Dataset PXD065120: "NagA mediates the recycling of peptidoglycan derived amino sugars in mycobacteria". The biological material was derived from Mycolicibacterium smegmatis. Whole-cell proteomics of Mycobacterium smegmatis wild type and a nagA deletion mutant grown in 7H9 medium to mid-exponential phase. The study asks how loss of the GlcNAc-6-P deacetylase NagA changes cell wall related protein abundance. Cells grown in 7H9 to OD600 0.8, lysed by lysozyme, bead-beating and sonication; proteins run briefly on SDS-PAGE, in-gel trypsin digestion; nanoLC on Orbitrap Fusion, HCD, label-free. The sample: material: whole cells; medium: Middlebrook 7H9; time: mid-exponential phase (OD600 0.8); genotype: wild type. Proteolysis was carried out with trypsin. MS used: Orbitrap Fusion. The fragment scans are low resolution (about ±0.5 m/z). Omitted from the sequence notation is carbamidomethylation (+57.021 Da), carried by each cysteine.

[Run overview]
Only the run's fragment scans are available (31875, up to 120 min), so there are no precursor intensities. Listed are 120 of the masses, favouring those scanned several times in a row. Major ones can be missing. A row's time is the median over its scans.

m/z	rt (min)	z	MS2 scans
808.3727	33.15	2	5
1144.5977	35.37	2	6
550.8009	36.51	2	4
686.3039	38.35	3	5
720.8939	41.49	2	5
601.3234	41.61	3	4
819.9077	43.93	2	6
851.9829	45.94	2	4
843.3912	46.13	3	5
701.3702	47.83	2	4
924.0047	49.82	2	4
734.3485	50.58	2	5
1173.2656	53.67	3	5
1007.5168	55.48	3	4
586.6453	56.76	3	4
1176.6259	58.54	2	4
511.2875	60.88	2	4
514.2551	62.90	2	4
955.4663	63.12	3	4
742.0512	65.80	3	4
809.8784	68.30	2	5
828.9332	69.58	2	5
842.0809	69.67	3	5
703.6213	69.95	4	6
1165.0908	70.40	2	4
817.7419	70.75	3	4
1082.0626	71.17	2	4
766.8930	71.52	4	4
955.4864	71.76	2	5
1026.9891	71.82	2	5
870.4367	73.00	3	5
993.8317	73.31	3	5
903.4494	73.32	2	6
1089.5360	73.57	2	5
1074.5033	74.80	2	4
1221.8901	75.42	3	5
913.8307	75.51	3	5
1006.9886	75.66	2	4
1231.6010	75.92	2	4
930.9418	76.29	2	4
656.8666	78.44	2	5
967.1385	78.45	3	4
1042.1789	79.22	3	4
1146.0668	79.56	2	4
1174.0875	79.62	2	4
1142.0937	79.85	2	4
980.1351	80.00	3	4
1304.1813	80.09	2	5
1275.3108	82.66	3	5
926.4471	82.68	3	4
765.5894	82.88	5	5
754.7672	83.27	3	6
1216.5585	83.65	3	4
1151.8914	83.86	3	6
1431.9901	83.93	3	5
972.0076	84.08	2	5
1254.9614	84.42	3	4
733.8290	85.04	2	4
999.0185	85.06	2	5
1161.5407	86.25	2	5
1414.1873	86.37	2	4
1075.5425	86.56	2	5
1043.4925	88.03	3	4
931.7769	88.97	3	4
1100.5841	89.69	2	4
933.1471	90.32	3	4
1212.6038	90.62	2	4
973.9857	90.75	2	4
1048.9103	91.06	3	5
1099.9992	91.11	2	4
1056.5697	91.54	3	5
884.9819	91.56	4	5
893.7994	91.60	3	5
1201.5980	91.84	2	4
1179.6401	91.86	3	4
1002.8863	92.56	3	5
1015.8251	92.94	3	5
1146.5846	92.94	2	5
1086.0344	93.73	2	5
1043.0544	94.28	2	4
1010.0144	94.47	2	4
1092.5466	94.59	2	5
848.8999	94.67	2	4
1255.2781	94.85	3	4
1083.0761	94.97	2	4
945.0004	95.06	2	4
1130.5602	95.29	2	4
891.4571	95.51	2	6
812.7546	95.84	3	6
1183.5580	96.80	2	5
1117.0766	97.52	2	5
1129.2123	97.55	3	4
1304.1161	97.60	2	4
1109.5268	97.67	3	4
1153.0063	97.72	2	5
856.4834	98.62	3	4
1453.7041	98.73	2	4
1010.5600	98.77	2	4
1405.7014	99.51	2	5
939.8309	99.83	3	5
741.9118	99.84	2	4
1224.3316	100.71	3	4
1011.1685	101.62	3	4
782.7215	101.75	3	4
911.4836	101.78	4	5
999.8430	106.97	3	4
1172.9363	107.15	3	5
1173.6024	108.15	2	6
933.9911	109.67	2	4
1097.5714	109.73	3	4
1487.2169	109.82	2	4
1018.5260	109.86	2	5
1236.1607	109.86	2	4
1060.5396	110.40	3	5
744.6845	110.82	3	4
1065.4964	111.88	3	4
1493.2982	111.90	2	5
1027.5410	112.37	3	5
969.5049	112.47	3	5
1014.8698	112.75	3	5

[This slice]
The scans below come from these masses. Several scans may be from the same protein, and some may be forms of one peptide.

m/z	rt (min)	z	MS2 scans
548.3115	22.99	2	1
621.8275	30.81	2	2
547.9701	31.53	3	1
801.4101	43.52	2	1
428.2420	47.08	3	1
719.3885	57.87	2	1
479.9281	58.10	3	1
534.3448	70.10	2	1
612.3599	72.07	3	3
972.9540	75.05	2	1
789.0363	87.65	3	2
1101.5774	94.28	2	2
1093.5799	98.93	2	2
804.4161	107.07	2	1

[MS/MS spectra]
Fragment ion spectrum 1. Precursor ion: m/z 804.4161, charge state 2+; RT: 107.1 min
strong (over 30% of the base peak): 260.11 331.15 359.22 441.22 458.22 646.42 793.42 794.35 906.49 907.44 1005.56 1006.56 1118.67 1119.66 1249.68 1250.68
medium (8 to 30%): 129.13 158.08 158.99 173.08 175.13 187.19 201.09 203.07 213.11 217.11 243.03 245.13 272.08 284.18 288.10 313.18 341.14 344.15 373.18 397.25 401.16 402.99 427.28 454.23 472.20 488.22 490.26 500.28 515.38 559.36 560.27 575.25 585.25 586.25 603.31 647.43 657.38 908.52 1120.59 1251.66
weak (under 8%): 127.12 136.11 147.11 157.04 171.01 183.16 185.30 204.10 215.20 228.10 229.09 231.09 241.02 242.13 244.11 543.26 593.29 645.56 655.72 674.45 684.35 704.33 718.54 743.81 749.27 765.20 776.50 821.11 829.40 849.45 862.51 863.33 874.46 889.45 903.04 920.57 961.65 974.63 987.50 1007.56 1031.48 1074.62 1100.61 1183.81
Sequence: SDGVMLVLFSTPWR (99%)
Protein: Peptide chain release factor 3 (prfC, I7F834)
Fragment assignments: 157.04 -> y1-H2O; 158.08 -> y1-NH3; 175.13 -> y1 or a2; 203.07 -> b2; 242.13 -> b3-H2O; 260.11 -> b3; 331.15 -> a4; 341.14 -> b4-H2O; 344.15 -> y2-NH3; 359.22 -> b4; 441.22 -> y3-NH3; 454.23 -> y7^2; 458.22 -> y3; 472.20 -> b5-H2O; 490.26 -> b5; 559.36 -> y4; 560.27 -> y4 iso1; 575.25 -> a6; 585.25 -> b6-H2O; 603.31 -> b6; 646.42 -> y5; 647.43 -> y5 iso1; 684.35 -> b7-H2O; 793.42 -> y6; 794.35 -> y6 iso1; 889.45 -> y7-NH3; 906.49 -> y7; 907.44 -> y7 iso1; 987.50 -> y8-H2O; 1005.56 -> y8; 1006.56 -> y8 iso1; 1031.48 -> b10-H2O; 1100.61 -> y9-H2O; 1118.67 -> y9; 1119.66 -> y9 iso1; 1249.68 -> y10

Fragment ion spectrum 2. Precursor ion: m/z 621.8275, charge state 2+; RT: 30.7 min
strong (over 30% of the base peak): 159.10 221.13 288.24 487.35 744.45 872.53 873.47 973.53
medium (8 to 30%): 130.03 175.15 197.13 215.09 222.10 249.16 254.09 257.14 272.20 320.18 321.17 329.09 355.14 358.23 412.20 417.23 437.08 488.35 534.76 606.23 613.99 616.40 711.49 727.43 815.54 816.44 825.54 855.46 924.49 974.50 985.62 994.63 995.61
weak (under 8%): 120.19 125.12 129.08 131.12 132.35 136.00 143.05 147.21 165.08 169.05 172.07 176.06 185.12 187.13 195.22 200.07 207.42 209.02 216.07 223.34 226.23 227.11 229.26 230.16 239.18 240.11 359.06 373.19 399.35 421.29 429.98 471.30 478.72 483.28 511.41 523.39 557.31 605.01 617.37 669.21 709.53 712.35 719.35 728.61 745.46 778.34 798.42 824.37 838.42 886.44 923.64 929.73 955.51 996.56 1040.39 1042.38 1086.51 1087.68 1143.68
Sequence: TFAVISHPDAGK (90%)
Protein: Peptide chain release factor 3 (prfC, I7F834)
Fragment assignments: 120.19 -> immonium F; 129.08 -> y1-H2O; 130.03 -> y1-NH3; 147.21 -> y1; 187.13 -> y2-NH3; 221.13 -> a2; 249.16 -> b2; 257.14 -> y3-H2O; 320.18 -> b3; 373.19 -> y4-NH3; 487.35 -> y5; 606.23 -> y6-H2O; 711.49 -> y7; 712.35 -> y7 iso1; 824.37 -> y8; 825.54 -> a8; 923.64 -> y9; 994.63 -> y10

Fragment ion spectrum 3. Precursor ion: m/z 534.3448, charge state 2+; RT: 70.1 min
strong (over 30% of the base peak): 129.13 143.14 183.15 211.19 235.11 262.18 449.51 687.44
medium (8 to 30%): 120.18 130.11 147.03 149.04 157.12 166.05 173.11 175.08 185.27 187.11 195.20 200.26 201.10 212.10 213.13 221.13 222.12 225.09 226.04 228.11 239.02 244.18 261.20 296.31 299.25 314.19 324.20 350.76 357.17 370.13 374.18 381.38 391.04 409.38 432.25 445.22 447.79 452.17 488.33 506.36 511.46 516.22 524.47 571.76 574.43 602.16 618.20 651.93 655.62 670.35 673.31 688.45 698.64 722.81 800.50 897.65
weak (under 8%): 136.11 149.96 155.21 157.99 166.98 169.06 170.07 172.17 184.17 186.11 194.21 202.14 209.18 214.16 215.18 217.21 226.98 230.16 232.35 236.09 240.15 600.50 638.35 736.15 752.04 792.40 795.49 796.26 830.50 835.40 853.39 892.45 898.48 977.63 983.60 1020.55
Sequence: GIPIITVINK (99%)
Protein: Peptide chain release factor 3 (prfC, I7F834)
Fragment assignments: 129.13 -> y1-H2O; 143.14 -> a2; 147.03 -> y1; 244.18 -> y2-NH3; 261.20 -> y2; 374.18 -> y3; 381.38 -> b4; 449.51 -> y8^2; 574.43 -> y5; 687.44 -> y6; 688.45 -> y6 iso1; 800.50 -> y7; 897.65 -> y8; 898.48 -> y8 iso1

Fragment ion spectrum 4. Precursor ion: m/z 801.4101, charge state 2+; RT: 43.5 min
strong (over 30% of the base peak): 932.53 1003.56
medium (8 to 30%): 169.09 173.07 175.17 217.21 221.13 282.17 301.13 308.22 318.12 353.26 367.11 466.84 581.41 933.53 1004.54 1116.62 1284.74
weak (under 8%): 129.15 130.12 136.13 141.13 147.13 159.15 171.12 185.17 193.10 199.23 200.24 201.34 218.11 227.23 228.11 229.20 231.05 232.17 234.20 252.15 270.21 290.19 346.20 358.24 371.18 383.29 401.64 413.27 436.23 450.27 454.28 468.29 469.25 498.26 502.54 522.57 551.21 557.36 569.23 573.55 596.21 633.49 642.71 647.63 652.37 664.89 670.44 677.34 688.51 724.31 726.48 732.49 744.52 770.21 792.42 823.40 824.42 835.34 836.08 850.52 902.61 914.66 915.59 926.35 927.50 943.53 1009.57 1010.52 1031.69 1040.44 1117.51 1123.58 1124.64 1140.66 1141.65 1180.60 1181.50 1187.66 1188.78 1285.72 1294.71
Sequence: TDTPALAPSANTSLSR (99%)
Protein: Peptide chain release factor 3 (prfC, I7F834)
Fragment assignments: 175.17 -> y1; 217.21 -> b2; 290.19 -> a3; 301.13 -> b3-NH3; 318.12 -> b3; 358.24 -> y3-NH3; 466.84 -> y9^2; 468.29 -> b5-H2O; 581.41 -> b6-H2O; 652.37 -> b7-H2O; 670.44 -> b7; 677.34 -> y6; 932.53 -> y9; 933.53 -> y9 iso1; 1003.56 -> y10; 1004.54 -> y10 iso1; 1116.62 -> y11; 1117.51 -> y11 iso1; 1123.58 -> b12-NH3; 1140.66 -> b12; 1141.65 -> b12 iso1; 1187.66 -> y12; 1188.78 -> y12 iso1; 1284.74 -> y13; 1285.72 -> y13 iso1

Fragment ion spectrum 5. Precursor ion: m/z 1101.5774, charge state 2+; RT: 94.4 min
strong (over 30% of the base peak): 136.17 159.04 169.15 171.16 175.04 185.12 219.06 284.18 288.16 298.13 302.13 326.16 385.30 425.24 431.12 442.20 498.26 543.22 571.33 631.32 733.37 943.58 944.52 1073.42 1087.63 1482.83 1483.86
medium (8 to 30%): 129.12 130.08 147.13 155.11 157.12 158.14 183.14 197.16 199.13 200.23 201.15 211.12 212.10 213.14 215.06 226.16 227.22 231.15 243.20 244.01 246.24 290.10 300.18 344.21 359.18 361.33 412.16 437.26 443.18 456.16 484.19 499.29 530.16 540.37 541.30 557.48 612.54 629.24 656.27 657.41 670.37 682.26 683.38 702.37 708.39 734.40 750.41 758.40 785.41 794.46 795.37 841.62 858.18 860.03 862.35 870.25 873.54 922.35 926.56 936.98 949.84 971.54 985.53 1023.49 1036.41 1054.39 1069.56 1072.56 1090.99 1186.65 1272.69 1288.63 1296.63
Sequence: M(ox)ATELSAPISLEPLPYQVAR (90%)
Protein: Peptide chain release factor 3 (prfC, I7F834)
Fragment assignments: 136.17 -> immonium Y; 157.12 -> y1-H2O; 175.04 -> y1; 219.06 -> b2; 246.24 -> y2; 302.13 -> b3-H2O; 431.12 -> b4-H2O; 631.32 -> b6-H2O; 702.37 -> b7-H2O; 733.37 -> y6; 734.40 -> y6 iso1; 943.58 -> y8; 944.52 -> y8 iso1; 1072.56 -> y9; 1272.69 -> y11; 1482.83 -> y13

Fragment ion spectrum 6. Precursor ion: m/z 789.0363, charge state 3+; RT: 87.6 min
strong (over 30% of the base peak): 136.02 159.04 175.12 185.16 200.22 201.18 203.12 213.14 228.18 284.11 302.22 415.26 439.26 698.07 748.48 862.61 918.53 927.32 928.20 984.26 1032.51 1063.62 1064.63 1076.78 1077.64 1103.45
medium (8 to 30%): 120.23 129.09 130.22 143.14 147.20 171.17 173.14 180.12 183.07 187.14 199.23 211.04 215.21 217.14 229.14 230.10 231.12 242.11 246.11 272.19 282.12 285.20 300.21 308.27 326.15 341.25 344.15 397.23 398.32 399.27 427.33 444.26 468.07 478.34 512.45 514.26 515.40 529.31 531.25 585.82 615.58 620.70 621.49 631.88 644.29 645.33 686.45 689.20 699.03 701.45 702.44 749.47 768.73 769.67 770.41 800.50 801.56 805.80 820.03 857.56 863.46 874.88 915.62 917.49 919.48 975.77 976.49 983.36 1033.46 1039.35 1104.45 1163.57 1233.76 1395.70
Sequence: DSVINLLDTPGHADFSEDTYR (99%)
Protein: Peptide chain release factor 3 (prfC, I7F834)
Fragment assignments: 120.23 -> immonium F; 136.02 -> immonium Y; 175.12 -> y1; 203.12 -> b2; 284.11 -> b3-H2O; 302.22 -> b3; 397.23 -> b4-H2O; 415.26 -> b4; 439.26 -> y3; 529.31 -> b5; 620.70 -> y10^2; 631.88 -> b12^2; 698.07 -> y12^2; 748.48 -> y13^2; 770.41 -> y6; 805.80 -> y14^2; 862.61 -> y15^2; 917.49 -> y7; 1032.51 -> y8 or y18^2; 1103.45 -> y9; 1104.45 -> y9 iso1

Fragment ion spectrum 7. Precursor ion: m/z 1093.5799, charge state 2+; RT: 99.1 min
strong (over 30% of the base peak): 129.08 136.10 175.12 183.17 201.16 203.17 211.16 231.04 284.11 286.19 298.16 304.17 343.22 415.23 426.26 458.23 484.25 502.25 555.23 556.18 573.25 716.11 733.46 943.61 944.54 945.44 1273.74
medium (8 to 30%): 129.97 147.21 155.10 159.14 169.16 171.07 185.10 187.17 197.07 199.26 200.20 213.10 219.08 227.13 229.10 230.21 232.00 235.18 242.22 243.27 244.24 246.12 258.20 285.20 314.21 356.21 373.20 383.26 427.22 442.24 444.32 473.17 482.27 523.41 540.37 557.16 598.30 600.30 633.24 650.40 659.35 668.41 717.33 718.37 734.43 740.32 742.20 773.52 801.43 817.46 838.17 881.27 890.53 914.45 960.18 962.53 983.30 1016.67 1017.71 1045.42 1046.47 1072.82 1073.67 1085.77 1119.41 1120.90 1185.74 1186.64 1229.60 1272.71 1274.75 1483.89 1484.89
Compared with scan 5, the neutral mass is about 15.99 Da lighter. The peaks in common include scan 5's y2, y6, y8, y9 and y11. Moved by the same mass: scan 5's b2 to 203.17.
Sequence: MATELSAPISLEPLPYQVAR (99%)
Protein: Peptide chain release factor 3 (prfC, I7F834)
Fragment assignments: 136.10 -> immonium Y; 175.12 -> y1 or a2; 185.10 -> b2-H2O; 203.17 -> b2; 229.10 -> y2-NH3; 246.12 -> y2; 286.19 -> b3-H2O; 304.17 -> b3; 415.23 -> b4-H2O; 473.17 -> y4; 633.24 -> b6; 733.46 -> y6; 734.43 -> y6 iso1; 742.20 -> y13^2; 773.52 -> a8; 801.43 -> b8; 914.45 -> b9; 943.61 -> y8; 1072.82 -> y9; 1185.74 -> y10; 1272.71 -> y11

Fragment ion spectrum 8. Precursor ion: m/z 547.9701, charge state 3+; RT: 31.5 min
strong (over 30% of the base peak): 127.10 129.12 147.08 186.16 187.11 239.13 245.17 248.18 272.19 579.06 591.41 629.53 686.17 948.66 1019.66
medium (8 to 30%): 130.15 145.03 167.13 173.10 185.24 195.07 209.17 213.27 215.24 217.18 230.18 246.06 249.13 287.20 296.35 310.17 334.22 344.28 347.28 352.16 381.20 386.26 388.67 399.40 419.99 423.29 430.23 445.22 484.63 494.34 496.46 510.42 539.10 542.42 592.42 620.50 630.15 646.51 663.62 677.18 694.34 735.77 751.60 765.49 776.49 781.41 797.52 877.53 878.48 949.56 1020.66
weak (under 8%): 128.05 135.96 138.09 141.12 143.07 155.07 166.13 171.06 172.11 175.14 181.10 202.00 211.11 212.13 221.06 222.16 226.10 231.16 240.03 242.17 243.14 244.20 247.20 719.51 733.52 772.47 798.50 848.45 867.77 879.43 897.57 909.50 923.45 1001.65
Sequence: GDVLTHAATGKPFVTK (99%)
Protein: Peptide chain release factor 3 (prfC, I7F834)
Fragment assignments: 129.12 -> y1-H2O; 145.03 -> a2; 147.08 -> y1; 155.07 -> b2-H2O; 173.10 -> b2; 230.18 -> y2-H2O; 244.20 -> a3; 248.18 -> y2; 272.19 -> b3; 296.35 -> y5^2; 347.28 -> y3; 494.34 -> y4; 510.42 -> y10^2; 579.06 -> y11^2; 591.41 -> y5; 592.42 -> y5 iso1; 629.53 -> y12^2; 686.17 -> y13^2; 694.34 -> b7; 719.51 -> y6; 735.77 -> y14^2; 765.49 -> b8; 776.49 -> y7; 848.45 -> b9-H2O; 877.53 -> y8; 878.48 -> y8 iso1; 923.45 -> b10; 948.66 -> y9; 949.56 -> y9 iso1; 1001.65 -> y10-H2O; 1019.66 -> y10; 1020.66 -> y10 iso1

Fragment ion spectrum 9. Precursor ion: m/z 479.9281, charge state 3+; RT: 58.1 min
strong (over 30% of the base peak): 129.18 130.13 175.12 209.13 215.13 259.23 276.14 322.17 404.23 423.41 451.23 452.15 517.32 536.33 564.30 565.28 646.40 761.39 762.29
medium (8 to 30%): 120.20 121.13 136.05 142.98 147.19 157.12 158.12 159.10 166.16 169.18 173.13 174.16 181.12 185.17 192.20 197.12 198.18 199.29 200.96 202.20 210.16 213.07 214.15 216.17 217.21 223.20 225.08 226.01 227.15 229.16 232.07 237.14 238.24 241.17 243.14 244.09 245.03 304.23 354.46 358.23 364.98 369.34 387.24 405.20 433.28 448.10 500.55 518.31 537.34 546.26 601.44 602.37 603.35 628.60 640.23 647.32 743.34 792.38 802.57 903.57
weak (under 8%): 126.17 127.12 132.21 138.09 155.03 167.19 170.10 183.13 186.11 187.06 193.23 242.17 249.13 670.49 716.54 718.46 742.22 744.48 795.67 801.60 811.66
Sequence: HALELIDEIQTR (99%)
Protein: Peptide chain release factor 3 (prfC, I7F834)
Fragment assignments: 157.12 -> y1-H2O; 175.12 -> y1; 181.12 -> a2; 209.13 -> b2; 276.14 -> y2; 322.17 -> b3; 387.24 -> y3-NH3; 404.23 -> y3; 405.20 -> y3 iso1; 451.23 -> b4; 452.15 -> b4 iso1; 517.32 -> y4; 518.31 -> y4 iso1; 546.26 -> b5-H2O; 564.30 -> b5; 565.28 -> b5 iso1; 646.40 -> y5; 647.32 -> y5 iso1; 761.39 -> y6; 762.29 -> y6 iso1; 792.38 -> b7

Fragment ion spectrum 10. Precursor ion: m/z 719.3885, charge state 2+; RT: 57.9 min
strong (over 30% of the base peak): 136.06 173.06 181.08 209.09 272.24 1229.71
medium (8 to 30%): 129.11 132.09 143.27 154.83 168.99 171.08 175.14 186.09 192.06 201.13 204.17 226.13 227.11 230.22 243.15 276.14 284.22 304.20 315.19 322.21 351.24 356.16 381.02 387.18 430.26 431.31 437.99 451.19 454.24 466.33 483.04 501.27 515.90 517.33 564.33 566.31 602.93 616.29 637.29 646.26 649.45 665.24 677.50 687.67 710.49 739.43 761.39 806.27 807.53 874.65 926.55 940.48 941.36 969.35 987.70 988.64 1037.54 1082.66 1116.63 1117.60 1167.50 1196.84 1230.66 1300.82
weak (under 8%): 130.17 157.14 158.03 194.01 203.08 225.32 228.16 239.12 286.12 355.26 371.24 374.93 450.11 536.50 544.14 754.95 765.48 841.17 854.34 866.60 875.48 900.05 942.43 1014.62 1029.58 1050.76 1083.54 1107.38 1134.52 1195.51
The same neutral mass as scan 9, at another charge and at about the same time. The peaks in common include scan 9's b3, b4, b5, y1, y2, y4, y5 and y6.
Sequence: HALELIDEIQTR (99%)
Protein: Peptide chain release factor 3 (prfC, I7F834)
Fragment assignments: 157.14 -> y1-H2O; 175.14 -> y1; 181.08 -> a2; 209.09 -> b2; 276.14 -> y2; 304.20 -> b3-H2O; 322.21 -> b3; 387.18 -> y3-NH3; 437.99 -> y7^2; 451.19 -> b4; 517.33 -> y4; 564.33 -> b5; 646.26 -> y5; 649.45 -> a6; 677.50 -> b6; 710.49 -> precursor-H2O^2; 761.39 -> y6; 987.70 -> y8; 988.64 -> y8 iso1; 1116.63 -> y9; 1117.60 -> y9 iso1; 1229.71 -> y10; 1230.66 -> y10 iso1; 1300.82 -> y11

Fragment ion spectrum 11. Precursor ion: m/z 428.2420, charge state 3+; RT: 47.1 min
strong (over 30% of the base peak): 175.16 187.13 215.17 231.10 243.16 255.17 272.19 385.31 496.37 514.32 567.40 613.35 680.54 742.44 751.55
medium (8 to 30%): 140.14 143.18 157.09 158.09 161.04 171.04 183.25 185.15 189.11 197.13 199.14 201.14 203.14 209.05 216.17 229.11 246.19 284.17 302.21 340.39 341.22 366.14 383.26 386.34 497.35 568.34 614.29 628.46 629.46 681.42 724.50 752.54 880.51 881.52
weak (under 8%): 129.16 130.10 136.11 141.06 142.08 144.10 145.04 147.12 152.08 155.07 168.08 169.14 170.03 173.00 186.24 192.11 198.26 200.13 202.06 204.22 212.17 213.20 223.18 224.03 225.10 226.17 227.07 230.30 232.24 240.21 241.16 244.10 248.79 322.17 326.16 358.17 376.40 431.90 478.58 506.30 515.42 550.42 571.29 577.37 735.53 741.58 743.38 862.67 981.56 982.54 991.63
Sequence: STLTEALALHAR (99%)
Protein: Peptide chain release factor 3 (prfC, I7F834)
Fragment assignments: 157.09 -> y1-H2O; 171.04 -> b2-H2O; 175.16 -> y1; 189.11 -> b2; 246.19 -> y2; 284.17 -> b3-H2O or y5^2; 302.21 -> b3 or b6^2; 376.40 -> y7^2; 383.26 -> y3; 385.31 -> b4-H2O or b8-H2O^2; 496.37 -> y4; 497.35 -> y4 iso1; 514.32 -> b5-H2O; 515.42 -> b5-H2O iso1; 567.40 -> y5; 568.34 -> y5 iso1; 680.54 -> y6; 681.42 -> y6 iso1; 751.55 -> y7; 880.51 -> y8; 881.52 -> y8 iso1; 981.56 -> y9; 982.54 -> y9 iso1

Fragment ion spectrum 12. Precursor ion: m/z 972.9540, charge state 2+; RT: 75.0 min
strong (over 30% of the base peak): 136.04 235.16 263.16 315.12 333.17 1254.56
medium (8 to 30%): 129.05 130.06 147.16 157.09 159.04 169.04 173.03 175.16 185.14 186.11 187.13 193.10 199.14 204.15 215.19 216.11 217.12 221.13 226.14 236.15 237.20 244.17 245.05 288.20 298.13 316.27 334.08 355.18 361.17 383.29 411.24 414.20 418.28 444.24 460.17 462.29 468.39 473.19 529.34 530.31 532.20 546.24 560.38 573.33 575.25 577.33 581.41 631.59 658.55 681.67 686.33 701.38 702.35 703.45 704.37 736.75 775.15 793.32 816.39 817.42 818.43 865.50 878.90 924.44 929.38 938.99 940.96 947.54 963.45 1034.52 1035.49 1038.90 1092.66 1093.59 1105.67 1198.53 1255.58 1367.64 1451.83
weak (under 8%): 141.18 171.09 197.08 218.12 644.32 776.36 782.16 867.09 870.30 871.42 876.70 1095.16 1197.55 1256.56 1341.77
Sequence: YVANELGYSEDQIEWK at M+1 (90%)
Protein: Glutamate binding protein (MSMEG_2727, A0QVX3)
Fragment assignments: 147.16 -> y1; 159.04 -> immonium W; 235.16 -> a2; 263.16 -> b2; 315.12 -> y2-H2O; 333.17 -> y2; 444.24 -> y3-H2O; 462.29 -> y3; 575.25 -> y4; 577.33 -> b5; 686.33 -> y5-NH3; 703.45 -> y5; 704.37 -> y5 iso1; 818.43 -> y6; 947.54 -> y7; 963.45 -> precursor-H2O^2; 1034.52 -> y8; 1197.55 -> y9; 1254.56 -> y10; 1255.58 -> y10 iso1; 1367.64 -> y11

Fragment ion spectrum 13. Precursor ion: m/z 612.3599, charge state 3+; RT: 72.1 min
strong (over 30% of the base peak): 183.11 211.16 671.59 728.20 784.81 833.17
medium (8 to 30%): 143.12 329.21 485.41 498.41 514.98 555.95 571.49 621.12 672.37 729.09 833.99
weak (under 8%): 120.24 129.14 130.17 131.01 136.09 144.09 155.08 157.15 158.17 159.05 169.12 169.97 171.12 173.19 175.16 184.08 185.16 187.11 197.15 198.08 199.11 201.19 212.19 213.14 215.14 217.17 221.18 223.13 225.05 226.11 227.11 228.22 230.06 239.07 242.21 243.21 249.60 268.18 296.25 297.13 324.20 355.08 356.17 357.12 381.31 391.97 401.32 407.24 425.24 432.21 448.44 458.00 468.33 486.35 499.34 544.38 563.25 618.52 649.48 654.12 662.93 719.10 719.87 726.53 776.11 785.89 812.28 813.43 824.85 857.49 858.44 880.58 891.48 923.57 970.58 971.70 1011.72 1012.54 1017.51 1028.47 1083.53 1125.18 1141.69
Compared with scan 3, the neutral mass is about 767.38 Da heavier. Recurring here: that scan's b4. Moved by the same mass, divided by the ion's charge: that scan's y3 to 1141.69 (y9 here), y8^2 to 833.17 (y14^2 here).
Sequence: GIPIITVINKWDRPGR (99%)
Protein: Peptide chain release factor 3 (prfC, I7F834)
Fragment assignments: 143.12 -> a2; 157.15 -> y1-H2O; 159.05 -> immonium W; 171.12 -> b2; 175.16 -> y1; 268.18 -> b3; 329.21 -> y3; 381.31 -> b4; 468.33 -> y4-NH3; 485.41 -> y4; 486.35 -> y4 iso1; 514.98 -> y8^2; 555.95 -> y14^3; 571.49 -> y9^2; 618.52 -> b11^2; 621.12 -> y10^2; 671.59 -> y11^2; 728.20 -> y12^2; 784.81 -> y13^2; 833.17 -> y14^2; 1141.69 -> y9

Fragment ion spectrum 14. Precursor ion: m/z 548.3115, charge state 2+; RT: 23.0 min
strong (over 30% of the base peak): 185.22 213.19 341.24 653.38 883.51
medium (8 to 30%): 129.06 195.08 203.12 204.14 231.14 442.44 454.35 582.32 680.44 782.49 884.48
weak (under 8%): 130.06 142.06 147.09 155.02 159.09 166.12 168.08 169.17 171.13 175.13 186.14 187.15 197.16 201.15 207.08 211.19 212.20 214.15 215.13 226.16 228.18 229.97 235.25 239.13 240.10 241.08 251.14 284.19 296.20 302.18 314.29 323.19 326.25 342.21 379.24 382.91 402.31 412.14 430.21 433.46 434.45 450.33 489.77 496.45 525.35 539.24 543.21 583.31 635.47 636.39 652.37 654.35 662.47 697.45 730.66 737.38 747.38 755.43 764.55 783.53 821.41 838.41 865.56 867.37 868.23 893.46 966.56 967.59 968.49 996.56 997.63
Sequence: VITEAGAIHGK (99%)
Protein: Peptide chain release factor 3 (prfC, I7F834)
Fragment assignments: 129.06 -> y1-H2O; 147.09 -> y1; 185.22 -> a2; 195.08 -> b2-H2O; 204.14 -> y2; 213.19 -> b2; 296.20 -> b3-H2O; 314.29 -> b3; 323.19 -> y3-H2O; 341.24 -> y3; 442.44 -> y9^2; 454.35 -> y4; 525.35 -> y5; 582.32 -> y6; 583.31 -> y6 iso1; 653.38 -> y7; 654.35 -> y7 iso1; 737.38 -> b8-H2O; 755.43 -> b8; 782.49 -> y8; 783.53 -> y8 iso1; 865.56 -> y9-H2O; 883.51 -> y9; 884.48 -> y9 iso1; 996.56 -> y10; 997.63 -> y10 iso1

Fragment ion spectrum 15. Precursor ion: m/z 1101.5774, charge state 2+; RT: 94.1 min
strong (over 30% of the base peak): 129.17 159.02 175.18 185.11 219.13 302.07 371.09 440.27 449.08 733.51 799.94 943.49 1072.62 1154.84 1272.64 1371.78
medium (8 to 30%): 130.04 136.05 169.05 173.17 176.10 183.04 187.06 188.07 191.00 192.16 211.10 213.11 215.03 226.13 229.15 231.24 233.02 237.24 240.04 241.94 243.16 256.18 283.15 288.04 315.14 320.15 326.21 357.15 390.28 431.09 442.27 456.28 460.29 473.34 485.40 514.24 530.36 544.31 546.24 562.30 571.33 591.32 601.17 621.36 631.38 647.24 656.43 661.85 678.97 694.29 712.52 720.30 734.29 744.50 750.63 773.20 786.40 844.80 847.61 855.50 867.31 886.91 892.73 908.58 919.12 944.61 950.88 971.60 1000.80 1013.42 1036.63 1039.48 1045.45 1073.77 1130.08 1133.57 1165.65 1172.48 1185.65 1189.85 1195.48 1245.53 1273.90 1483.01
The same precursor as scan 5 and at about the same time. The peaks in common include scan 5's b2, y1, y6, y8, y9, y11 and y13.
Sequence: M(ox)ATELSAPISLEPLPYQVAR (99%)
Protein: Peptide chain release factor 3 (prfC, I7F834)
Fragment assignments: 136.05 -> immonium Y; 175.18 -> y1; 191.00 -> a2; 219.13 -> b2; 229.15 -> y2-NH3; 302.07 -> b3-H2O; 320.15 -> b3; 431.09 -> b4-H2O; 449.08 -> b4; 456.28 -> y4-NH3; 473.34 -> y4; 544.31 -> b5-H2O; 562.30 -> b5; 621.36 -> a6; 631.38 -> b6-H2O; 720.30 -> b7; 733.51 -> y6; 943.49 -> y8; 944.61 -> y8 iso1; 1072.62 -> y9; 1073.77 -> y9 iso1; 1185.65 -> y10; 1272.64 -> y11; 1483.01 -> y13

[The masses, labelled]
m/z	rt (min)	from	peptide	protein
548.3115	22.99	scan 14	VITEAGAIHGK	prfC
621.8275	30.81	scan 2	TFAVISHPDAGK	prfC
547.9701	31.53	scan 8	GDVLTHAATGKPFVTK	prfC
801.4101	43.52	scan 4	TDTPALAPSANTSLSR	prfC
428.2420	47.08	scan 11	STLTEALALHAR	prfC
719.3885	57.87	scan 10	HALELIDEIQTR	prfC
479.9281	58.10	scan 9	HALELIDEIQTR	prfC
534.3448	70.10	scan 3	GIPIITVINK	prfC
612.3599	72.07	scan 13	GIPIITVINKWDRPGR	prfC
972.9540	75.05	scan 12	YVANELGYSEDQIEWK at M+1	Glutamate binding protein (A0QVX3)
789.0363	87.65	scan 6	DSVINLLDTPGHADFSEDTYR	prfC
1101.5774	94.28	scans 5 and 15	M(ox)ATELSAPISLEPLPYQVAR	prfC
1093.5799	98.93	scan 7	MATELSAPISLEPLPYQVAR	prfC
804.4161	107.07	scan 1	SDGVMLVLFSTPWR	prfC

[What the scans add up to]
- Scans 1, 2, 3, 4, 5, 6, 7, 8, 9, 10, 11, 13, 14 and 15: 11 peptides of Peptide chain release factor 3 (prfC, I7F834). These scans cover residues 13-28, 39-73, 105-125, 158-185, 349-364, 476-495 and 517-530 of its 549 residues.